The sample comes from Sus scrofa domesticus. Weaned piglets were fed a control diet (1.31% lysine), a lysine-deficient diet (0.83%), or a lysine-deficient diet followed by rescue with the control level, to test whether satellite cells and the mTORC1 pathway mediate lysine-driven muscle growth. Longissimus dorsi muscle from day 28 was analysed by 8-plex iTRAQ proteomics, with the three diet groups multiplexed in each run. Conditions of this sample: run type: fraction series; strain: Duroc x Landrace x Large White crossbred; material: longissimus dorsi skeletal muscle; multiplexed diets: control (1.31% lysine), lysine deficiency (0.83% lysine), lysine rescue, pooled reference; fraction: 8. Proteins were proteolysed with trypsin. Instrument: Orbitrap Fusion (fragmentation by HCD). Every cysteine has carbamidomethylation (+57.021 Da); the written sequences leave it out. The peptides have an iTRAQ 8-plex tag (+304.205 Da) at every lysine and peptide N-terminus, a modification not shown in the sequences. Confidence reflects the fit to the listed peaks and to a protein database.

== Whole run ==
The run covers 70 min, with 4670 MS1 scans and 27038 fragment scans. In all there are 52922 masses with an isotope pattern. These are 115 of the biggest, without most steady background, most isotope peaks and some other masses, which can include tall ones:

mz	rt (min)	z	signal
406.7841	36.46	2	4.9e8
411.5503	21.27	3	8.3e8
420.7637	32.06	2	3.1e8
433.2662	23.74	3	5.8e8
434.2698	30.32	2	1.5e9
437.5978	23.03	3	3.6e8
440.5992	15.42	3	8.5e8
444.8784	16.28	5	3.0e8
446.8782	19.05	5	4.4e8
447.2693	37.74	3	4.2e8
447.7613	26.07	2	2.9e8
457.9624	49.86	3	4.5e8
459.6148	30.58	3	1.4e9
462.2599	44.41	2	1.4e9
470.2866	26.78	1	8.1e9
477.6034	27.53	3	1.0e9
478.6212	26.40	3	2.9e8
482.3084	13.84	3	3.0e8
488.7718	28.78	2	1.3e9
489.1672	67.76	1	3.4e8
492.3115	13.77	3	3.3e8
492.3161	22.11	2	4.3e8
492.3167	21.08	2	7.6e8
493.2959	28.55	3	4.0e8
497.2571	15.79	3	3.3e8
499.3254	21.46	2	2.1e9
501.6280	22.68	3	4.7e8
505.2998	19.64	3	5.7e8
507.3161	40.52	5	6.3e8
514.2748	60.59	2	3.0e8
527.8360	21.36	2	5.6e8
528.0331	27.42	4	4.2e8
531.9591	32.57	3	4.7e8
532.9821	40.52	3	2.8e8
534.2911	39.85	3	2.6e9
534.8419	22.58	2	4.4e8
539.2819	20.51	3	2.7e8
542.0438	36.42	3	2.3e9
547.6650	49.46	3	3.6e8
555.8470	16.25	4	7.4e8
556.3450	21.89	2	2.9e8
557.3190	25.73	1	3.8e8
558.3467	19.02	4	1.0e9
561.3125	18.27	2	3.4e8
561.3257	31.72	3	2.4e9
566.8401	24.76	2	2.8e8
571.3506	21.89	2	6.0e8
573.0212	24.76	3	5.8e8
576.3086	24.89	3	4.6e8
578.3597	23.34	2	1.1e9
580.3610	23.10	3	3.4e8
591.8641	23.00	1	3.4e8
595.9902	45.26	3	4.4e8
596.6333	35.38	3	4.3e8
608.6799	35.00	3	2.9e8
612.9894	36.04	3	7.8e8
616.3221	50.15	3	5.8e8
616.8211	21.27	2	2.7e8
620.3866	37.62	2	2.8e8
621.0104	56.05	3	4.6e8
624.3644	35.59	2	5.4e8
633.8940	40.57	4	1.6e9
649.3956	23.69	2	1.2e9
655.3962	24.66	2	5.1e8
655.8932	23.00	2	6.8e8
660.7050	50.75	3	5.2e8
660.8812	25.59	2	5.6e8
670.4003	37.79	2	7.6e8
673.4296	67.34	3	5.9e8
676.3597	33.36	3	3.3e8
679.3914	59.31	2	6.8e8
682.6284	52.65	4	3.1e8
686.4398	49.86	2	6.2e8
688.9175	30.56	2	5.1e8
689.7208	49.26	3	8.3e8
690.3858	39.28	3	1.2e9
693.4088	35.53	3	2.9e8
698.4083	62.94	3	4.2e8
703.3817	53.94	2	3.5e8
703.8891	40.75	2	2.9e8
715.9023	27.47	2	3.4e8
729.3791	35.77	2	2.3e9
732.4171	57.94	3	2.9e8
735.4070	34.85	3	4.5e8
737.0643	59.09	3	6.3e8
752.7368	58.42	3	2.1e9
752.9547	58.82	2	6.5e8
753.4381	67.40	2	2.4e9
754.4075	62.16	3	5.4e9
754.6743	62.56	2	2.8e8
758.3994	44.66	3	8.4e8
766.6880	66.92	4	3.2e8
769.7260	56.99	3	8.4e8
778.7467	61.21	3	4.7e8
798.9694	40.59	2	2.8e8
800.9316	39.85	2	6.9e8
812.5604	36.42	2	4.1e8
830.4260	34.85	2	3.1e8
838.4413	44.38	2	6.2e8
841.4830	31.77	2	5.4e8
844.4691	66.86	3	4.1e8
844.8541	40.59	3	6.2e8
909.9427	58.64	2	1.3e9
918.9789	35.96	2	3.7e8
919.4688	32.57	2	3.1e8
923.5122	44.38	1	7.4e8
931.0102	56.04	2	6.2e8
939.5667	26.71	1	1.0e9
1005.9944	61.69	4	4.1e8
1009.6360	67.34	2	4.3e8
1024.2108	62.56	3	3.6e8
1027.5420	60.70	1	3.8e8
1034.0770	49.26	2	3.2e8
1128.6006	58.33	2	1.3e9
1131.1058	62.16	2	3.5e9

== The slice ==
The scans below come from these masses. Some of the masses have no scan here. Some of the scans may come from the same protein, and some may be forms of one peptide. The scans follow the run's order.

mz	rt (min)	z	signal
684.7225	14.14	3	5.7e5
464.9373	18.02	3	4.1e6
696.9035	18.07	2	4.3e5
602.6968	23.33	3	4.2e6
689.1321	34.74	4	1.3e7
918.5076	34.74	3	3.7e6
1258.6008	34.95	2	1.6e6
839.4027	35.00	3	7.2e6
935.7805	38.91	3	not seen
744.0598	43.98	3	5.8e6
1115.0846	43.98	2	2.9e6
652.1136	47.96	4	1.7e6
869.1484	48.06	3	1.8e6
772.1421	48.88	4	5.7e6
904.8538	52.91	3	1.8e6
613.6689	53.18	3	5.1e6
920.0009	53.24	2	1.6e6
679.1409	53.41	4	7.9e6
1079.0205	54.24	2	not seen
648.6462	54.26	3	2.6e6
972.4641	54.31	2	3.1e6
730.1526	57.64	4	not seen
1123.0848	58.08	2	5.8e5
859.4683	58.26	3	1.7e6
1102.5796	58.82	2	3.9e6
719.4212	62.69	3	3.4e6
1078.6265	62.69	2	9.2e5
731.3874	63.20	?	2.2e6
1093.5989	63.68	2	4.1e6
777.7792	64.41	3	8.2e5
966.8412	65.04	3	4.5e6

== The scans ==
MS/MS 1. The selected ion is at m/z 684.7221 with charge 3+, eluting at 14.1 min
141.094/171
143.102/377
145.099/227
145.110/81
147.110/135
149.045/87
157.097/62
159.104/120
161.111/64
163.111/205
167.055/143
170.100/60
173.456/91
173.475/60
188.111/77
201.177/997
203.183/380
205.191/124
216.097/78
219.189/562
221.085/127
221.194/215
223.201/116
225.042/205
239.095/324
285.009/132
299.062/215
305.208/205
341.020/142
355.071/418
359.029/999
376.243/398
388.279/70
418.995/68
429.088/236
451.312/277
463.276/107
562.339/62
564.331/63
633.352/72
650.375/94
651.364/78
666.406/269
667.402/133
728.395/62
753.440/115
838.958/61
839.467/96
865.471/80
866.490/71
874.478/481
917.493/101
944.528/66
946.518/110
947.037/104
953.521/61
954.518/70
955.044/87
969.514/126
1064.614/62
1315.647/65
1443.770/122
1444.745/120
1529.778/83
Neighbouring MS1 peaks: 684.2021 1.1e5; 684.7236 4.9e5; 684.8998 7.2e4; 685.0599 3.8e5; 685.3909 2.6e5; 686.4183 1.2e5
Peak annotations: b1 376.243, y1 451.312, b2 463.276, y2-NH3 562.339, b3 564.331, b4-H2O 633.352, b7 2+ 650.375, b4 651.364, y3 666.406, b9-H2O 2+ 728.395, y4 753.440, y10 2+ 838.958, y10 2+ iso1 839.467, y5-NH3 865.471, y6 969.514
Top candidate: ASTSKSESSQK (prob. 0.99)
Protein: 40S ribosomal protein S6 (RPS6, A0A8D1U697)

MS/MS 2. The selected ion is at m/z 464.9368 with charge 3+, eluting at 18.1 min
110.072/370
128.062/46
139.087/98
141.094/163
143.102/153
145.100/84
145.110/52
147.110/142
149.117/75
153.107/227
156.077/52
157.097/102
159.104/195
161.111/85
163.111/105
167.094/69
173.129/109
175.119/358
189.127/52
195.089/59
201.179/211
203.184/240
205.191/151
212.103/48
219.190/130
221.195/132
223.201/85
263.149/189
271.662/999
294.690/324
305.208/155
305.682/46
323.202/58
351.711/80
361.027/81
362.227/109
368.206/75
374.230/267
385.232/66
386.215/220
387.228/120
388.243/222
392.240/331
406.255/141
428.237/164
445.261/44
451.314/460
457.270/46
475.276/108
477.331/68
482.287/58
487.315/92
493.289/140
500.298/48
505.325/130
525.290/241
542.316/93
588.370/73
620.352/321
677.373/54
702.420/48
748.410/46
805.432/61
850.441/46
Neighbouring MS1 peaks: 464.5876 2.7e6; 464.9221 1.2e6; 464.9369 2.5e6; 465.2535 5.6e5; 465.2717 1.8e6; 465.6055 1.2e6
Peak annotations: immonium H 110.072, y2 2+ 294.690, y3 2+ 323.202, y4 2+ 351.711, y5 2+ 387.228, b1 392.240, y1 451.314, a2 477.331, b2-H2O 487.315, b2 505.325, y2 588.370, b3 620.352, y4 702.420, b5 748.410, b6 805.432
Top candidate: SIN(+0.98)AGGHK (prob. 0.99)
Protein: Non-selective voltage-gated ion channel VDAC2 (VDAC2, Q9MZ15)

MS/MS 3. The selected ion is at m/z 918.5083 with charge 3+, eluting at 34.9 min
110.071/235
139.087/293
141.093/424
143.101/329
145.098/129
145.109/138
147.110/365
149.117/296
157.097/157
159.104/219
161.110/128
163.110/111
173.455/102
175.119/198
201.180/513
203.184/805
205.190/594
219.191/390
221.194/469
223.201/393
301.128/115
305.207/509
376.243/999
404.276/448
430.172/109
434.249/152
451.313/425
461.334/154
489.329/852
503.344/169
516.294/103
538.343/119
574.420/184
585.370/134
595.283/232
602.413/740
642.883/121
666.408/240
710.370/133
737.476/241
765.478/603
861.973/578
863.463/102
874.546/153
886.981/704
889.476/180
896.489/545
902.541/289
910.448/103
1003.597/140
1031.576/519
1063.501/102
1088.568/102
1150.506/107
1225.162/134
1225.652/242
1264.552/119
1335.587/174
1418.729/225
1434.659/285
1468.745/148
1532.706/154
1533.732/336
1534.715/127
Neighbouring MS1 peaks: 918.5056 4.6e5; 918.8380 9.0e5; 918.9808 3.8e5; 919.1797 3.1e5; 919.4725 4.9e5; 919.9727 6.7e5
Peak annotations: immonium H 110.071, b1 376.243, internal YHE 430.172, y1 451.313, a2 461.334, b2 489.329, b6 2+ 516.294, a3 574.420, y5 2+ 585.370, b3 602.413, y6 2+ 642.883, y3 666.408, a4 737.476, b4 765.478, y10 2+ 861.973, b5 902.541, b6 1031.576
Top candidate: ALLYHEPPEDDKASQK (prob. 0.99)
Protein: Calsequestrin (CASQ1, A0A8D0QQ55)

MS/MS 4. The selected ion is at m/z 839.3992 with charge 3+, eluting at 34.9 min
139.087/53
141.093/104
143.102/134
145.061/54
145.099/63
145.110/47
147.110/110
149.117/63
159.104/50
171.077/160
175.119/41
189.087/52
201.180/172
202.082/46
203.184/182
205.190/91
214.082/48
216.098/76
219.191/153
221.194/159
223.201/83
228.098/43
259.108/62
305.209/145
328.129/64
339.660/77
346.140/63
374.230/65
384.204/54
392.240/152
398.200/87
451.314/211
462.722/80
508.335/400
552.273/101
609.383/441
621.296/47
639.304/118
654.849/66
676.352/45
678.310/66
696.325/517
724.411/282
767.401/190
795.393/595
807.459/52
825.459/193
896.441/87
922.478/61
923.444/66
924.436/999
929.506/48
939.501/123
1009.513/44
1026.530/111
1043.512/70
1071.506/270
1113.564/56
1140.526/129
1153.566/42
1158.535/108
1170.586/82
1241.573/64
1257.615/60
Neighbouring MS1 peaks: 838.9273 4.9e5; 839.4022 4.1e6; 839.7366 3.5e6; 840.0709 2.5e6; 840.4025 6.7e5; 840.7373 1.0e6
Peak annotations: internal SG 145.061, internal ST-H2O 171.077, internal ST 189.087, internal SN 202.082, internal NT 216.098, tag ion 305.209, b1 392.240, y1 451.314, y2 508.335, b2 552.273, y3 609.383, b3-H2O 621.296, b3 639.304, b4-H2O 678.310, b4 696.325, y4 724.411, a5 767.401, b5 795.393, y5 825.459, a6 896.441, y6-NH3 922.478, b6 924.436, y6 939.501, y7-NH3 1009.513, y7 1026.530, a7 1043.512, b7 1071.506, y8 1113.564, b8-H2O 1140.526, y9-NH3 1153.566, b8 1158.535, y9 1170.586, b9-H2O 1241.573, y10 1257.615
Top candidate: SCSGVEFSTSGSSNTDTGK (prob. 0.99)
Protein: Non-selective voltage-gated ion channel VDAC2 (VDAC2, Q9MZ15)

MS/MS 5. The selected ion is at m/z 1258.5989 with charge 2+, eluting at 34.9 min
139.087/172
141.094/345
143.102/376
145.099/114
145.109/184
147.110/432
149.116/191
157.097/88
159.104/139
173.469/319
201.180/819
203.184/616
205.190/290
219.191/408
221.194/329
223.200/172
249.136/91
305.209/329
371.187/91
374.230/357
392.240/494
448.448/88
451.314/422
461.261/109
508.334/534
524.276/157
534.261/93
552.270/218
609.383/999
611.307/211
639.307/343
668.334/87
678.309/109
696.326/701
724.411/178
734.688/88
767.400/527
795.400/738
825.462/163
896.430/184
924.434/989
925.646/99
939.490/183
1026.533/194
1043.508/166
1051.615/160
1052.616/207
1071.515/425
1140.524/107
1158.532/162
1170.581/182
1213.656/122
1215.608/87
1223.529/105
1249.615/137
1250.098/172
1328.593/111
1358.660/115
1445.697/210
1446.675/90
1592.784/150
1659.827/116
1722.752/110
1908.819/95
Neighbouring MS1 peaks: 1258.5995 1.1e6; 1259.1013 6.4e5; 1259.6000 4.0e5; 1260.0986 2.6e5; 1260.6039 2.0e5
The same neutral mass as scan 4, at another charge and at about the same time. Shared peaks include scan 4's y1, y2, y3, y4, y5, y6, y7 and y9.
Peak annotations: internal GV 157.097, tag ion 305.209, b1 392.240, y1 451.314, y2 508.334, a2 524.276, b2-H2O 534.261, b2 552.270, y3 609.383, a3 611.307, b3 639.307, a4 668.334, b4-H2O 678.309, b4 696.326, y4 724.411, a5 767.400, b5 795.400, y5 825.462, b6 924.434, y6 939.490, y7 1026.533, a7 1043.508, b7 1071.515, b8-H2O 1140.524, b8 1158.532, y9 1170.581, precursor-H2O 2+ 1249.615, precursor-NH3 2+ 1250.098, b10-H2O 1328.593, y11 1358.660, y12 1445.697, y13 1592.784
Top candidate: SCSGVEFSTSGSSNTDTGK (prob. 0.99)
Protein: Non-selective voltage-gated ion channel VDAC2 (VDAC2, Q9MZ15)

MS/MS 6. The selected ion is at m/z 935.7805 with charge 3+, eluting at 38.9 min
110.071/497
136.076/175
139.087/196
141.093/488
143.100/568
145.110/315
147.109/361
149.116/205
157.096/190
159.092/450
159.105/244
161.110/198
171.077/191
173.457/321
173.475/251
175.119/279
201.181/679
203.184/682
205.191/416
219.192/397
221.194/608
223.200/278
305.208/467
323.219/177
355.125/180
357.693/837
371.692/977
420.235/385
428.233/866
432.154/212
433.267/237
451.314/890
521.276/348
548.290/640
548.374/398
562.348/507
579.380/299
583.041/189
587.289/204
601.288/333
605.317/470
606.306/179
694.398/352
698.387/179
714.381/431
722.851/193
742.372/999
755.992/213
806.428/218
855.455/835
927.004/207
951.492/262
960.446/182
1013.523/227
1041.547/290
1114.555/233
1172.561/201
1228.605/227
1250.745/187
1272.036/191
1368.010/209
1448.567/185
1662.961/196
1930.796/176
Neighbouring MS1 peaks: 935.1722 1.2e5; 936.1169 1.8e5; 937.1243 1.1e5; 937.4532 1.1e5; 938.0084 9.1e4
Peak annotations: immonium H 110.071, immonium Y 136.076, immonium W 159.092, tag ion 305.208, b4 2+ 371.692, b5 2+ 428.233, b1 433.267, y1 451.314, b6 2+ 521.276, b2 548.290, y2-NH3 562.348, y2 579.380, b7 2+ 601.288, b3 605.317, y7-NH3 2+ 606.306, y3 694.398, a4 714.381, b4 742.372, b5 855.455, y5 951.492, b6 1041.547, y6 1114.555, y7 1228.605
Top candidate: QDGHLWCSTTSNYEQDQK (prob. 0.99)
Protein: Fibronectin (FN1, A0A8D1VDG8)

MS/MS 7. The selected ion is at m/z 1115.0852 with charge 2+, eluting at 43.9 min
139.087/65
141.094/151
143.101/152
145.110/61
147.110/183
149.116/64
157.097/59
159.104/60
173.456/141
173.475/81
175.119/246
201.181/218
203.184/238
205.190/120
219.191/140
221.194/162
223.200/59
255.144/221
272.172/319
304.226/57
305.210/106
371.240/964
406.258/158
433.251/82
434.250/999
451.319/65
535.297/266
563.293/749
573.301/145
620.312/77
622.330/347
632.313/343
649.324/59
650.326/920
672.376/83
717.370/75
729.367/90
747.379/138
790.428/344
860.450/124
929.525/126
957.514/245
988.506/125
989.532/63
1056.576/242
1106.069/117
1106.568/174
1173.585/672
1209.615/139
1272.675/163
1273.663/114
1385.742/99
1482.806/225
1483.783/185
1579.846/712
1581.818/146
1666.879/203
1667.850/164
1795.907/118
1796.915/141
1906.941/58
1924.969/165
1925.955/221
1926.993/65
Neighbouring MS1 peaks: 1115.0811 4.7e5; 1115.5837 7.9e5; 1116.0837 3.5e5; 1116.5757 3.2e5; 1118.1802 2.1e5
Peak annotations: internal VG 157.097, y1 175.119, y2-NH3 255.144, y2 272.172, y3 371.240, a1 406.258, b1 434.250, a2 535.297, b2 563.293, y5 573.301, a3 622.330, b3-H2O 632.313, b3 650.326, y6 672.376, b4-H2O 729.367, b4 747.379, y15 2+ 790.428, y8 860.450, a6 929.525, b6 957.514, y9 988.506, b7 1056.576, precursor-H2O 2+ 1106.069, precursor-NH3 2+ 1106.568, y11 1173.585, y13 1385.742, y14 1482.806, y15 1579.846, y16 1666.879, y17 1795.907, y17 iso1 1796.915
Top candidate: EESPPLVGQQSTVSDVPR (prob. 0.99)
Protein: Fibronectin (FN1, A0A8D1VDG8)

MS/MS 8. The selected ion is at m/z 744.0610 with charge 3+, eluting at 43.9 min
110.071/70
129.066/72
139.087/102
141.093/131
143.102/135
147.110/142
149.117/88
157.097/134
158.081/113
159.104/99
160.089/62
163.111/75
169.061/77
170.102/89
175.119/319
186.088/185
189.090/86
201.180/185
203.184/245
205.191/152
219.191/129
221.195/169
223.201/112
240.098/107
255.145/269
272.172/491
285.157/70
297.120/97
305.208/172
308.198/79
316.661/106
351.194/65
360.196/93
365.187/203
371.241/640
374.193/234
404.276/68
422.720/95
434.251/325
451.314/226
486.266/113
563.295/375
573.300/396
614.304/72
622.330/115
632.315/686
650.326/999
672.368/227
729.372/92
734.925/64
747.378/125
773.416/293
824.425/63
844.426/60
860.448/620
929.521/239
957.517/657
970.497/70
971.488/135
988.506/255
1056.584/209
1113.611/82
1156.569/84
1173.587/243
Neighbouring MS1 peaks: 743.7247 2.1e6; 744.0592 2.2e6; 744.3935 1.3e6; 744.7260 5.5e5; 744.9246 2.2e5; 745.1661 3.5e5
Peak annotations: internal VG 157.097, y1 175.119, internal GQ 186.088, y2-NH3 255.145, y2 272.172, internal VGQ 285.157, internal PPL 308.198, y3 371.241, b1 434.251, y4 486.266, b2 563.295, y5 573.300, a3 622.330, b3-H2O 632.315, b3 650.326, y6 672.368, b4-H2O 729.372, b4 747.378, y7 773.416, b5 844.426, y8 860.448, a6 929.521, b6 957.517, y9-H2O 970.497, y9-NH3 971.488, y9 988.506, b7 1056.584, b8 1113.611, y11-NH3 1156.569, y11 1173.587
Top candidate: EESPPLVGQQSTVSDVPR via the M+1 peak (prob. 0.99)
Protein: Fibronectin (FN1, A0A8D1VDG8)

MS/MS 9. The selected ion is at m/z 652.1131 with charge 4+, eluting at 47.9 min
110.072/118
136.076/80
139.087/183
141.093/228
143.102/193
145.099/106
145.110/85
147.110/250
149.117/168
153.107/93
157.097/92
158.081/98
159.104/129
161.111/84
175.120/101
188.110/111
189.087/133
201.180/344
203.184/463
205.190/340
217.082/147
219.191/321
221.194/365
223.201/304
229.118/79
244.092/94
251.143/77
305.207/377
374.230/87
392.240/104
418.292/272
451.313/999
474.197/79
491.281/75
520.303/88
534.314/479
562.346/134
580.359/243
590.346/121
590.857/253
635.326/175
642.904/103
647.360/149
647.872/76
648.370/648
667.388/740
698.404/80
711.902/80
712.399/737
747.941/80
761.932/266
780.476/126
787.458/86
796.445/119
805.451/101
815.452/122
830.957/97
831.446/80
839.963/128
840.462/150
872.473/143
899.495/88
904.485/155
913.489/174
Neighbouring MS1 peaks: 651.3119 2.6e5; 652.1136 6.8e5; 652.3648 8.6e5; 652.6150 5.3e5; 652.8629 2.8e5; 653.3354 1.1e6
Peak annotations: internal SE-CO 189.087, internal SE 217.082, internal LD 229.118, internal QD 244.092, b1 392.240, y1 451.313, b2 520.303, b4 2+ 534.314, y2-H2O 562.346, y2 580.359, b5 2+ 590.857, b3 635.326, b6 2+ 648.370, y3 667.388, b7 2+ 712.399, b8 2+ 761.932, y4 780.476, b9-H2O 2+ 796.445, b9 2+ 805.451, b10-H2O 2+ 839.963, b10-NH3 2+ 840.462, b11-H2O 2+ 904.485, b11 2+ 913.489
Top candidate: SQDKLDQVSSEISEK (prob. 0.99)
Protein: Very-long-chain 3-oxoacyl-CoA reductase (HSD17B12, A0A4X1SHZ3)

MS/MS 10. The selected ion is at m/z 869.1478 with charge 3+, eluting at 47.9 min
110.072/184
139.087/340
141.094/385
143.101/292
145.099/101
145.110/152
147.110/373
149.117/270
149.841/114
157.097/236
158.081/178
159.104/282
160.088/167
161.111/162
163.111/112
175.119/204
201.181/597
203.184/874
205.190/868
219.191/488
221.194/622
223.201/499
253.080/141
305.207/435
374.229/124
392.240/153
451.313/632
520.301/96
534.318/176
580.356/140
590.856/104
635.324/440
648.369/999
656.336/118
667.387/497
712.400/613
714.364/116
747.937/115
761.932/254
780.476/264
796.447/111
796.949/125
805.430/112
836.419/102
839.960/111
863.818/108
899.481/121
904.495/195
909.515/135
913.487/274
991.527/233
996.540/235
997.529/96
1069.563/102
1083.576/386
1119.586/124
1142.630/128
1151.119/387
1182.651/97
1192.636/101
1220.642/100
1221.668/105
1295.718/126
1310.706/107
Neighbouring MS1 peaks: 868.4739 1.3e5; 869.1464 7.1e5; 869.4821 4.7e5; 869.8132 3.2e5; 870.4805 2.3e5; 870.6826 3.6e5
The same neutral mass as scan 9, in a different charge state and at about the same time. The peaks in common include scan 9's b6 2+, b7 2+, b8 2+, b11 2+, y1, y2, y3 and y4.
Peak annotations: tag ion 305.207, b1 392.240, y1 451.313, b2 520.301, b4 2+ 534.318, y2 580.356, b5 2+ 590.856, b3 635.324, b6 2+ 648.369, y3 667.387, b7 2+ 712.400, b8 2+ 761.932, y4 780.476, b9-H2O 2+ 796.447, b9-NH3 2+ 796.949, b10-H2O 2+ 839.960, b11-H2O 2+ 904.495, y5 909.515, b11 2+ 913.487, y6 996.540, b14-NH3 2+ 1069.563, y7 1083.576, y8 1182.651, b6 1295.718, y9 1310.706
Top candidate: SQDKLDQVSSEISEK (prob. 0.99)
Protein: Very-long-chain 3-oxoacyl-CoA reductase (HSD17B12, A0A4X1SHZ3)

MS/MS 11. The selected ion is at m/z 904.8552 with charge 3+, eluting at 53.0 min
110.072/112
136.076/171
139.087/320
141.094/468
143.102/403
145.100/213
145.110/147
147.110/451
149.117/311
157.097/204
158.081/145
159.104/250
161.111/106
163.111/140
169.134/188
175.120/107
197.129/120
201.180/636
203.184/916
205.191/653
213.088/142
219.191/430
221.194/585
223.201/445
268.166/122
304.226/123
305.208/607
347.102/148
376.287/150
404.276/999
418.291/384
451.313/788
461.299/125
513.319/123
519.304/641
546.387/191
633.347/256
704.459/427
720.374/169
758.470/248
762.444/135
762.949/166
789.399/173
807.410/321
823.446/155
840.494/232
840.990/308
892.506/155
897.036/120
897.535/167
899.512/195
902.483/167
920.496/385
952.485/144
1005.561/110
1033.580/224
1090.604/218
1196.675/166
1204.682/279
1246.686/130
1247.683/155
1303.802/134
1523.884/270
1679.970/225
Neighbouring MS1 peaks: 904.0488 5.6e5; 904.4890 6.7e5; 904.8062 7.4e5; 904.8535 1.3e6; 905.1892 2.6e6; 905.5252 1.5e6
Peak annotations: immonium Y 136.076, a1 376.287, b1 404.276, y1 451.313, b2 519.304, b3 633.347, y4 704.459, b4 720.374, y11 2+ 762.444, y11 2+ iso1 762.949, b5-H2O 789.399, b5 807.410, y13 2+ 840.494, y13 2+ iso1 840.990, a6 892.506, y14 2+ 897.036, y14 2+ iso1 897.535, b6-H2O 902.483, b6 920.496, b7 1033.580, b8 1090.604, b10 1246.686, b10 iso1 1247.683, y9 1303.802, y11 1523.884, y13 1679.970
Top candidate: VN(+0.98)NSSLIGVGYTQTLRPGVK (prob. 0.95)
Protein: Non-selective voltage-gated ion channel VDAC2 (VDAC2, Q9MZ15)

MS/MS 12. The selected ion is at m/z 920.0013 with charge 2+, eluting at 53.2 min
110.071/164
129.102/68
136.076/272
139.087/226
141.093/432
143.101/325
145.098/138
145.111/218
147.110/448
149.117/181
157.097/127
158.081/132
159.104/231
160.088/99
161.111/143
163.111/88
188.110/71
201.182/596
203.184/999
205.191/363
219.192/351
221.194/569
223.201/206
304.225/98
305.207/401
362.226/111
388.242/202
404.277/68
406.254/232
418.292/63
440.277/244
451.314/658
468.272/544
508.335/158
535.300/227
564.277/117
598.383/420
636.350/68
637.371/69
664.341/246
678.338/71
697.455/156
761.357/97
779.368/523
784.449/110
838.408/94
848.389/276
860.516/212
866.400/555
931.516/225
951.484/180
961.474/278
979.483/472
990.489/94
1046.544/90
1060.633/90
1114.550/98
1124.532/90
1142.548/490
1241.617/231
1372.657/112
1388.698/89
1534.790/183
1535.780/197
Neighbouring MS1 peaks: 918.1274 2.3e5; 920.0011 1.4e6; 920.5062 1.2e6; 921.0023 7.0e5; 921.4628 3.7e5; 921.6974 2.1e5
Peak annotations: immonium Y 136.076, b1 406.254, y1 451.314, b2 535.300, y2 598.383, a3 636.350, b3 664.341, y3 697.455, b4-H2O 761.357, b4 779.368, a5 838.408, b5-H2O 848.389, y4 860.516, b5 866.400, a6 951.484, b6-H2O 961.474, b6 979.483, y6 1060.633, a7 1114.550, b7-H2O 1124.532, b7 1142.548, b8 1241.617, b9 1388.698
Top candidate: TEEDSIYVFK (prob. 0.99)
Protein: Calsequestrin (CASQ1, A0A8D0QQ55)

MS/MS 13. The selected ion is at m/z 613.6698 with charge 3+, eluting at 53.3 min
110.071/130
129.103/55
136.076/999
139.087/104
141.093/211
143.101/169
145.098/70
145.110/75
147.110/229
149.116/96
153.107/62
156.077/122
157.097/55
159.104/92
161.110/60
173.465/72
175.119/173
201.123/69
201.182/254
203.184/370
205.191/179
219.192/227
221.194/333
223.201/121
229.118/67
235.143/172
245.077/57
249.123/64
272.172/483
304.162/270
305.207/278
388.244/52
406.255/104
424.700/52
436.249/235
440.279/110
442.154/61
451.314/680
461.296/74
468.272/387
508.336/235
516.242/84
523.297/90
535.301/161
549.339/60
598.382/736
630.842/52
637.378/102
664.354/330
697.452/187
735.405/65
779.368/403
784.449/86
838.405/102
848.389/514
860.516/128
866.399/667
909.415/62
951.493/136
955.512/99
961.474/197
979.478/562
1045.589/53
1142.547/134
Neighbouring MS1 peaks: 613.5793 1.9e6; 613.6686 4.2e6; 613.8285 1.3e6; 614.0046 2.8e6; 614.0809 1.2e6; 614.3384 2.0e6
Same neutral mass as scan 12, at another charge and at about the same time. Shared peaks include scan 12's b4, b5, b6, b7, y1, y2, y3 and y4.
Peak annotations: immonium Y 136.076, internal SI 201.123, internal ED 245.077, b1 406.255, y1 451.314, b2 535.301, y2 598.382, y3 697.452, b4 779.368, a5 838.405, b5-H2O 848.389, y4 860.516, b5 866.399, a6 951.493, b6-H2O 961.474, b6 979.478, b7 1142.547
Top candidate: TEEDSIYVFK (prob. 0.99)
Protein: Calsequestrin (CASQ1, A0A8D0QQ55)

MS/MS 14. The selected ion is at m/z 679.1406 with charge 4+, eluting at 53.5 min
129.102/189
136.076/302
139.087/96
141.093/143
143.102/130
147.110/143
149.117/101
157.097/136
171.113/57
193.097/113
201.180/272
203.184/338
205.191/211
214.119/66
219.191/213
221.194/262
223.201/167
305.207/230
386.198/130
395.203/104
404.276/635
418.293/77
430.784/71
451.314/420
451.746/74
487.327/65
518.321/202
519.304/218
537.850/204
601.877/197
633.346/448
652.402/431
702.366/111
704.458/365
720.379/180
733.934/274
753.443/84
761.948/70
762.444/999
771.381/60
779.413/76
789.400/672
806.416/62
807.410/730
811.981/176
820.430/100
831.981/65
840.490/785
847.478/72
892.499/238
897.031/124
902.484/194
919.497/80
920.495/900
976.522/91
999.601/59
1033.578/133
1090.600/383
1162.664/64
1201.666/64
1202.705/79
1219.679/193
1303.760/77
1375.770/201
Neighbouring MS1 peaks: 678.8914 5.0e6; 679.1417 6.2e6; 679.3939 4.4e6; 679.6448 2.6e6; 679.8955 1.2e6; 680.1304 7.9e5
Peak annotations: b1 404.276, y5 2+ 430.784, y1 451.314, y6 2+ 487.327, b2 518.321, y7 2+ 537.850, y8 2+ 601.877, y9 2+ 652.402, b4-NH3 702.366, y4 704.458, b5-NH3 789.400, b5 806.416, b6-NH3 902.484, b6 919.497
Top candidate: VNNSSLIGM(+15.99)SSTQTLRPGVK (prob. 0.90)
Protein: a variant or close relative of Non-selective voltage-gated ion channel VDAC2 (VDAC2, Q9MZ15)

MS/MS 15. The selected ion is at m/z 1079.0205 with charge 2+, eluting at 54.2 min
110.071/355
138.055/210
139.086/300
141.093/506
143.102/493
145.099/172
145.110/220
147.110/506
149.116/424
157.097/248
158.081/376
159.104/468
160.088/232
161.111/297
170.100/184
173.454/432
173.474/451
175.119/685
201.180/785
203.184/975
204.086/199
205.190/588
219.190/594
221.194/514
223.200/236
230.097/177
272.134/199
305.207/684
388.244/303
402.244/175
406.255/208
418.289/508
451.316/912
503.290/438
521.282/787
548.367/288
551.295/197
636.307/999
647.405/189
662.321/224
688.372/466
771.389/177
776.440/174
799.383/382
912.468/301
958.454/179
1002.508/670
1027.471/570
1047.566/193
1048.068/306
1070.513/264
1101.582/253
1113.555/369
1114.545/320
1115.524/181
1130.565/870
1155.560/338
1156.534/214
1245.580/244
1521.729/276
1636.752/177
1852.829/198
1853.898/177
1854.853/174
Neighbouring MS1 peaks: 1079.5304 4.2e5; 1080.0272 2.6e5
Peak annotations: y1 175.119, y2-NH3 272.134, y3 402.244, b1 406.255, y4 503.290, b2 521.282, b3 636.307, b4 799.383, b5 912.468, y8 1002.508, b6 1027.471, precursor-NH3 2+ 1070.513, y9-NH3 1113.555, y9 1130.565, b7 1155.560, y10 1245.580, y12 1521.729, y13 1636.752
Top candidate: TDDYLDQPCLETINR (prob. 0.99)
Protein: Rab GDP dissociation inhibitor (GDI1, A0A287BJD1)

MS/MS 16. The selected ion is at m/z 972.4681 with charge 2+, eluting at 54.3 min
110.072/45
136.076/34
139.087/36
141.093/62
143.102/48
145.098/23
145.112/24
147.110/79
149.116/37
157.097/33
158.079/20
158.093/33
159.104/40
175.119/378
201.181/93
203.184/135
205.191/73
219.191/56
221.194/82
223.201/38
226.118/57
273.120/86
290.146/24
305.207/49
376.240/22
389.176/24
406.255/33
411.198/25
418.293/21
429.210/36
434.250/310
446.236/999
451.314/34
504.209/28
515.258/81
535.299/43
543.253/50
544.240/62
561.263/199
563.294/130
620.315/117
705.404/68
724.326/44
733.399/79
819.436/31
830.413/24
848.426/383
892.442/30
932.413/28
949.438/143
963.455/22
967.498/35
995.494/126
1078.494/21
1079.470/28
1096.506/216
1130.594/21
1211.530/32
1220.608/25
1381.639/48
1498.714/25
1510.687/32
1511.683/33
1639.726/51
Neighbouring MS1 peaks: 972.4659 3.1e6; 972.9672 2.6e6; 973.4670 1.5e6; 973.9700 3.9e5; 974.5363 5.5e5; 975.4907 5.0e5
Peak annotations: immonium Y 136.076, internal GV 157.097, y1-NH3 158.093, y1 175.119, internal PQ 226.118, y2-NH3 273.120, y2 290.146, a1 406.255, y4-NH3 429.210, b1 434.250, y4 446.236, internal PQYD 504.209, a2 535.299, y5-H2O 543.253, y5-NH3 544.240, y5 561.263, b2 563.294, b3 620.315, a4 705.404, y6 724.326, b4 733.399, b5-H2O 830.413, b5 848.426, y8-NH3 932.413, y8 949.438, precursor-H2O 2+ 963.455, a6 967.498, b6 995.494, y9-H2O 1078.494, y9-NH3 1079.470, y9 1096.506, y10 1211.530, b8 1220.608, y12 1381.639, b10 1498.714, y13 1510.687, y13 iso1 1511.683
Top candidate: EEGLDFPQYDGVDR (prob. 0.99)
Protein: Calsequestrin (CASQ1, A0A8D0QQ55)

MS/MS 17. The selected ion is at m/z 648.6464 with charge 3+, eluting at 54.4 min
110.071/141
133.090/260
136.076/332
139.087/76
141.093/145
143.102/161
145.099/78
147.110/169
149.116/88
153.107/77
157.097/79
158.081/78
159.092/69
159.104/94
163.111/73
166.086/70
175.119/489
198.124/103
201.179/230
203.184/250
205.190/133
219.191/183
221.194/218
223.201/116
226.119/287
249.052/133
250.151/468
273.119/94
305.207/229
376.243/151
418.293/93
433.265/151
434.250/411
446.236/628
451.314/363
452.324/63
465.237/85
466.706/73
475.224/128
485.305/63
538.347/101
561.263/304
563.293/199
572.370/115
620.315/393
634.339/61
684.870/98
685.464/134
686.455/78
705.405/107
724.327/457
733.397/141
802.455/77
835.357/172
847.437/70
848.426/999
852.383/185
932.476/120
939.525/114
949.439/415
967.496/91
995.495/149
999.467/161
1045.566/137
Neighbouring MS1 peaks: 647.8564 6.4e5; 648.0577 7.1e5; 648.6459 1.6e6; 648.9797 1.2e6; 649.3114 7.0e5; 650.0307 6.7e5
The same neutral mass as scan 16, at another charge and at about the same time. The peaks in common include scan 16's b4, b5, b6, y1, y4, y5, y6 and y8.
Peak annotations: immonium Y 136.076, internal GV 157.097, y1 175.119, internal PQ-CO 198.124, internal PQ 226.119, y2-NH3 273.119, b1 434.250, y4 446.236, y8-NH3 2+ 466.706, y8 2+ 475.224, y5 561.263, b2 563.293, b3 620.315, a4 705.405, y6 724.327, b4 733.397, y7-NH3 835.357, b5 848.426, y7 852.383, y8 949.439, a6 967.496, b6 995.495
Top candidate: EEGLDFPQYDGVDR (prob. 0.99)
Protein: Calsequestrin (CASQ1, A0A8D0QQ55)

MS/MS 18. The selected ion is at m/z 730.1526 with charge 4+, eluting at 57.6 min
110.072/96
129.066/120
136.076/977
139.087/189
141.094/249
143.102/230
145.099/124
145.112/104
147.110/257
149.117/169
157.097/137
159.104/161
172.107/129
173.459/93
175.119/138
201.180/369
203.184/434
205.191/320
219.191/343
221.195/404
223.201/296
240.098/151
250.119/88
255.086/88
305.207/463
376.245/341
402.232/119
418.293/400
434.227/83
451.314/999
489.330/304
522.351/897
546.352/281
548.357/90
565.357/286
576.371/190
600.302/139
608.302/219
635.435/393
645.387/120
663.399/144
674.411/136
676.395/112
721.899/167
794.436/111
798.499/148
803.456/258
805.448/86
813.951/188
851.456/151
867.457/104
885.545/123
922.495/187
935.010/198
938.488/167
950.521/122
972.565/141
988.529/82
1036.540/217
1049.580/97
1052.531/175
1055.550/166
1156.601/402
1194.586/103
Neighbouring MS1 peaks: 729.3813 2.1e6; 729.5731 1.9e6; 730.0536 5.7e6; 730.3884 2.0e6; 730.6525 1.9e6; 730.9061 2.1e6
Peak annotations: b1 418.293, y1 451.314, b2 546.352, y2 565.357, b3 674.411, y3-NH3 676.395, b4 803.456, b8 2+ 813.951, b10 2+ 935.010, b5 950.521, y6 1049.580, b7 1194.586
Top candidate: LQQEFEDKLEVEQQNK (prob. 0.99)
Protein: Unconventional myosin-XVIIIa (A0A8D1J2S8)
Probably co-isolated: ALSSM(+15.99)GANYSSYLAK/3 at m/z 729.72, with b2 489.330, y2 522.351, y3 635.435, y4 798.499, b7 938.488, y6 972.565, b8 1052.531

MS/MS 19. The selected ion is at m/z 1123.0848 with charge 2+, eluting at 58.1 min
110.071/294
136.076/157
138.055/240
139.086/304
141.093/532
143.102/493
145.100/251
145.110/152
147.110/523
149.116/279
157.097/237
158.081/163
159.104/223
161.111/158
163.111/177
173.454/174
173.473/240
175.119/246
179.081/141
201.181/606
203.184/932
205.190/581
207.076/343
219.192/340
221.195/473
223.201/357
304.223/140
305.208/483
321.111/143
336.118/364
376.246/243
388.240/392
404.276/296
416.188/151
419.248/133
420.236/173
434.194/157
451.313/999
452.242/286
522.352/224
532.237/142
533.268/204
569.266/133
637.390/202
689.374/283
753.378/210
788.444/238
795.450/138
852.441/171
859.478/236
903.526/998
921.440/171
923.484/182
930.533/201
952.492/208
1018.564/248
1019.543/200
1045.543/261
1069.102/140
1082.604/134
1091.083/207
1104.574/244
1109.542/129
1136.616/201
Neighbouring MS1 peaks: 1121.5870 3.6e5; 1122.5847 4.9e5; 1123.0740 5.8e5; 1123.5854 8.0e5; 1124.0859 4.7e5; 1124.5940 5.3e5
Peak annotations: tag ion 305.208, y1 451.313, b1 452.242, y2 637.390, b4-CH4SO 689.374, b4 753.378, b5-CH4SO 788.444, b5 852.441, b6-CH4SO 859.478, b6 923.484, y5 952.492, b8-CH4SO 1045.543, precursor-CH4SO 2+ 1091.083, b8 1109.542, y7 1136.616
Top candidate: M(+15.99)ATEVAADALGEEWK (prob. 0.90)
Protein: 40S ribosomal protein S6 (RPS6, A0A8D1U697)

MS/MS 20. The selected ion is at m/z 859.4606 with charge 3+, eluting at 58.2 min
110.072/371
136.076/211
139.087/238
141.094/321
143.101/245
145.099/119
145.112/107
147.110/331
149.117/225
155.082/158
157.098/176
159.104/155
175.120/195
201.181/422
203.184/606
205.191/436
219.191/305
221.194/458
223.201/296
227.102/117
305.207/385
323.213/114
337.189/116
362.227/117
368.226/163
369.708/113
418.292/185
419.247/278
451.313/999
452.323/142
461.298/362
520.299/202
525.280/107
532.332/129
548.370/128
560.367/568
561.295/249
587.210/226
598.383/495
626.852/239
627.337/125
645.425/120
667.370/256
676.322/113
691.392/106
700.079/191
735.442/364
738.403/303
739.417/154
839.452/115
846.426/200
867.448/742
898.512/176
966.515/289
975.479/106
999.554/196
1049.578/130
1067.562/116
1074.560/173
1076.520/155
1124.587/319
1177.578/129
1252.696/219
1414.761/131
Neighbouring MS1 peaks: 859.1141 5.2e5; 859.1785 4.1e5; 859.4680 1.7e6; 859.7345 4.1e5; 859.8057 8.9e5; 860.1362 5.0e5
Peak annotations: immonium H 110.072, immonium Y 136.076, y3 2+ 368.226, y1 451.313, b2 520.299, y2 598.383, y8 2+ 626.852, b3 667.370, y3 735.442, b4 738.403, a5 839.452, b5 867.448, y4 898.512, b6 966.515, y5 999.554, b7 1067.562, b8 1124.587, y8 1252.696
Top candidate: NTFAEVTGLSPGVTYHFK (prob. 0.99)
Protein: Fibronectin (FN1, A0A8D1VDG8)

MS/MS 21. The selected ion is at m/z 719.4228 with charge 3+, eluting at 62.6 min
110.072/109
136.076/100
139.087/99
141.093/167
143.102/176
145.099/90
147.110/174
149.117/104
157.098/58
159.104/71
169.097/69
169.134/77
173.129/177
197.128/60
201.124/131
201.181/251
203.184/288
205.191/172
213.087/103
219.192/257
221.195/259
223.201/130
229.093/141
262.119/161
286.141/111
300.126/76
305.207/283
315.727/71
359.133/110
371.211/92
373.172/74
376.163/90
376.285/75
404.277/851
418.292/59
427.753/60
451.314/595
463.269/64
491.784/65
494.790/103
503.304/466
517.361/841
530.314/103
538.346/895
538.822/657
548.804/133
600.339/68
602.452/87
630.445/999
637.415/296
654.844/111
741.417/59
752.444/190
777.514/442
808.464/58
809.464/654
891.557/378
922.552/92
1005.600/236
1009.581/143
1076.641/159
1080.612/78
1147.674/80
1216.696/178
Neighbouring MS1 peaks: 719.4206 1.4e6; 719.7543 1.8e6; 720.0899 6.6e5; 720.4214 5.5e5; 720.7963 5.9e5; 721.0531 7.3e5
Peak annotations: internal SL-CO 173.129, internal SL 201.124, internal NN 229.093, internal FN 262.119, internal LGD 286.141, internal SLGD 373.172, internal FNN 376.163, a1 376.285, b1 404.277, y1 451.314, b2 517.361, y2 538.346, a3 602.452, b3 630.445, y3 637.415, y4 752.444, b4 777.514, y5 809.464, b5 891.557, y6 922.552, b6 1005.600, y7 1009.581, b7 1076.641, y8 1080.612, b8 1147.674, b9-H2O 1216.696
Top candidate: VLLFNNAASLGDVSK (prob. 0.99)
Protein: Sepiapterin reductase (SPR, A0A480ZCU6)

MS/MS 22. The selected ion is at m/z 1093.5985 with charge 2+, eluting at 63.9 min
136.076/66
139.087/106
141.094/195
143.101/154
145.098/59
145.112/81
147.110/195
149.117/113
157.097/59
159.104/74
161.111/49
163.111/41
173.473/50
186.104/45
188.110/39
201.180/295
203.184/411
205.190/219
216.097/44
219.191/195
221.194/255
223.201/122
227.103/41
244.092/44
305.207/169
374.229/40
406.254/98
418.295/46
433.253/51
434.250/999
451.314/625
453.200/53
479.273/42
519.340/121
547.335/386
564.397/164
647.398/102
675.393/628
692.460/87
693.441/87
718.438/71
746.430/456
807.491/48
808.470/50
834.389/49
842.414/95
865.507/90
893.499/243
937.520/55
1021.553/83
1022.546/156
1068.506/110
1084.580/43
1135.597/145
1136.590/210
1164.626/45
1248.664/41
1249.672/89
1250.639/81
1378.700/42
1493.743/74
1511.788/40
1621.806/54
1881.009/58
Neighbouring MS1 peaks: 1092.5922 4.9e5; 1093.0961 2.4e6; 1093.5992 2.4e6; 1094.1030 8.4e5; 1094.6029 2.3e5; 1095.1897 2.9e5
Peak annotations: internal EN-CO 216.097, internal EN 244.092, a1 406.254, b1 434.250, y1 451.314, a2 519.340, b2 547.335, y2 564.397, a3 647.398, b3 675.393, y3 693.441, a4 718.438, b4 746.430, y4 808.470, a5 865.507, b5 893.499, y5 937.520, b6 1022.546, precursor-H2O 2+ 1084.580, b7 1136.590, y7 1164.626, b8 1249.672, b9 1378.700, b10 1493.743, y10 1511.788, y11-H2O 1621.806
Top candidate: ELQAFENIEDEIK (prob. 0.90)
Protein: Calsequestrin (CASQ1, A0A8D0QQ55)

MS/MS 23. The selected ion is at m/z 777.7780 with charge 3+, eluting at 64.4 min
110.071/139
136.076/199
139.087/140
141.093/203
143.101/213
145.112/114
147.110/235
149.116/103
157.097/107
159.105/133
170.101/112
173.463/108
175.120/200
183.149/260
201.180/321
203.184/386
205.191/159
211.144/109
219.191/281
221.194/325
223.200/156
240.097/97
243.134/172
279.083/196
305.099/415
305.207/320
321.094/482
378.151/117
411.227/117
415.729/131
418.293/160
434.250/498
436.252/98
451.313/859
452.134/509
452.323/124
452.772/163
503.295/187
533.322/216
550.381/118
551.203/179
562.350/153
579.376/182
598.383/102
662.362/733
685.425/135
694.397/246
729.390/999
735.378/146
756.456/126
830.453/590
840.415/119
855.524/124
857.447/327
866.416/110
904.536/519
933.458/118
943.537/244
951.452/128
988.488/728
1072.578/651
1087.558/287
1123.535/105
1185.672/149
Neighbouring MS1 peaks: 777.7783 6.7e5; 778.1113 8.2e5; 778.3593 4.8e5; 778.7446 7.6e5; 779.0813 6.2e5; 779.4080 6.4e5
Peak annotations: b1 434.250, y1 451.313, y5 2+ 452.772, b2 533.322, y2-NH3 562.350, y2 579.376, b3 662.362, y3 694.397, b5 830.453, y5 904.536, b6 943.537, b7 1072.578, b8 1185.672
Top candidate: EVEPALELLEPIDQK (prob. 0.99)
Protein: Rab GDP dissociation inhibitor (GDI1, A0A287BJD1)
Probably co-isolated: ETAETDTAEQVVASFK/3 at m/z 778.75, with y2 598.383, b4 735.378, y4 756.456, y5 855.524, b6 951.452, b8 1123.535

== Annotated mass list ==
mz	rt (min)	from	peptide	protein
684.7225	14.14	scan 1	ASTSKSESSQK	RPS6
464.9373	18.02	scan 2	SIN(+0.98)AGGHK	VDAC2
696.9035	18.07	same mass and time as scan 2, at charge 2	SIN(+0.98)AGGHK	VDAC2
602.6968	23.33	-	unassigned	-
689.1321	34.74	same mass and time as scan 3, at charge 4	ALLYHEPPEDDKASQK	CASQ1
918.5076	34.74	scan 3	ALLYHEPPEDDKASQK	CASQ1
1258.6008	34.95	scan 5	SCSGVEFSTSGSSNTDTGK	VDAC2
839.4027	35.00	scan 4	SCSGVEFSTSGSSNTDTGK	VDAC2
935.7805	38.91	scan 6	QDGHLWCSTTSNYEQDQK	FN1
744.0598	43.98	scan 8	EESPPLVGQQSTVSDVPR via the M+1 peak	FN1
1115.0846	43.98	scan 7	EESPPLVGQQSTVSDVPR	FN1
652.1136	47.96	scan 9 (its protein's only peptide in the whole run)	SQDKLDQVSSEISEK	HSD17B12 (rests on one peptide)
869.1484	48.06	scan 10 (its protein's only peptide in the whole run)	SQDKLDQVSSEISEK	HSD17B12 (rests on one peptide)
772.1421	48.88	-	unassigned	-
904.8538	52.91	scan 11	VN(+0.98)NSSLIGVGYTQTLRPGVK	VDAC2
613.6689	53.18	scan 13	TEEDSIYVFK	CASQ1
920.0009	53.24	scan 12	TEEDSIYVFK	CASQ1
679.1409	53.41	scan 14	VNNSSLIGM(+15.99)SSTQTLRPGVK	a variant or close relative of VDAC2
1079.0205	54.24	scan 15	TDDYLDQPCLETINR	GDI1
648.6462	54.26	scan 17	EEGLDFPQYDGVDR	CASQ1
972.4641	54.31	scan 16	EEGLDFPQYDGVDR	CASQ1
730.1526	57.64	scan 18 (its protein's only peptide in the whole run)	LQQEFEDKLEVEQQNK	Unconventional myosin-XVIIIa (A0A8D1J2S8) (rests on one peptide)
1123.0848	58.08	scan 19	M(+15.99)ATEVAADALGEEWK	RPS6
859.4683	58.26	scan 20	NTFAEVTGLSPGVTYHFK	FN1
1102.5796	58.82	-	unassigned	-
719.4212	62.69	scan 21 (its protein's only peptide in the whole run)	VLLFNNAASLGDVSK	SPR (rests on one peptide)
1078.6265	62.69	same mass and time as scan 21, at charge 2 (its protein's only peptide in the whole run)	VLLFNNAASLGDVSK	SPR (rests on one peptide)
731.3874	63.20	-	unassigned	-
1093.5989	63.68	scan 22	ELQAFENIEDEIK	CASQ1
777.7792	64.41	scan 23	EVEPALELLEPIDQK	GDI1
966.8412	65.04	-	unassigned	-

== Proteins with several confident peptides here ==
- Scans 1 and 19: 2 peptides of 40S ribosomal protein S6 (RPS6, A0A8D1U697). These scans cover residues 32-46 and 239-249 of its 249 residues.
- Scans 2, 4, 5, 11 and 14: 4 peptides of Non-selective voltage-gated ion channel VDAC2 (VDAC2, Q9MZ15) or of its close relatives.
- Scans 3, 12, 13, 16, 17 and 22: 4 peptides of Calsequestrin (CASQ1, A0A8D0QQ55). These scans cover residues 35-48, 68-83, 124-133 and 169-181 of its 463 residues.
- Scans 6, 7, 8 and 20: 3 peptides of Fibronectin (FN1, A0A8D1VDG8). These scans cover residues 381-398, 960-977 and 1527-1544 of its 2478 residues.
- Scans 15 and 23: 2 peptides of Rab GDP dissociation inhibitor (GDI1, A0A287BJD1). These scans cover residues 308-322 and 479-493 of its 561 residues.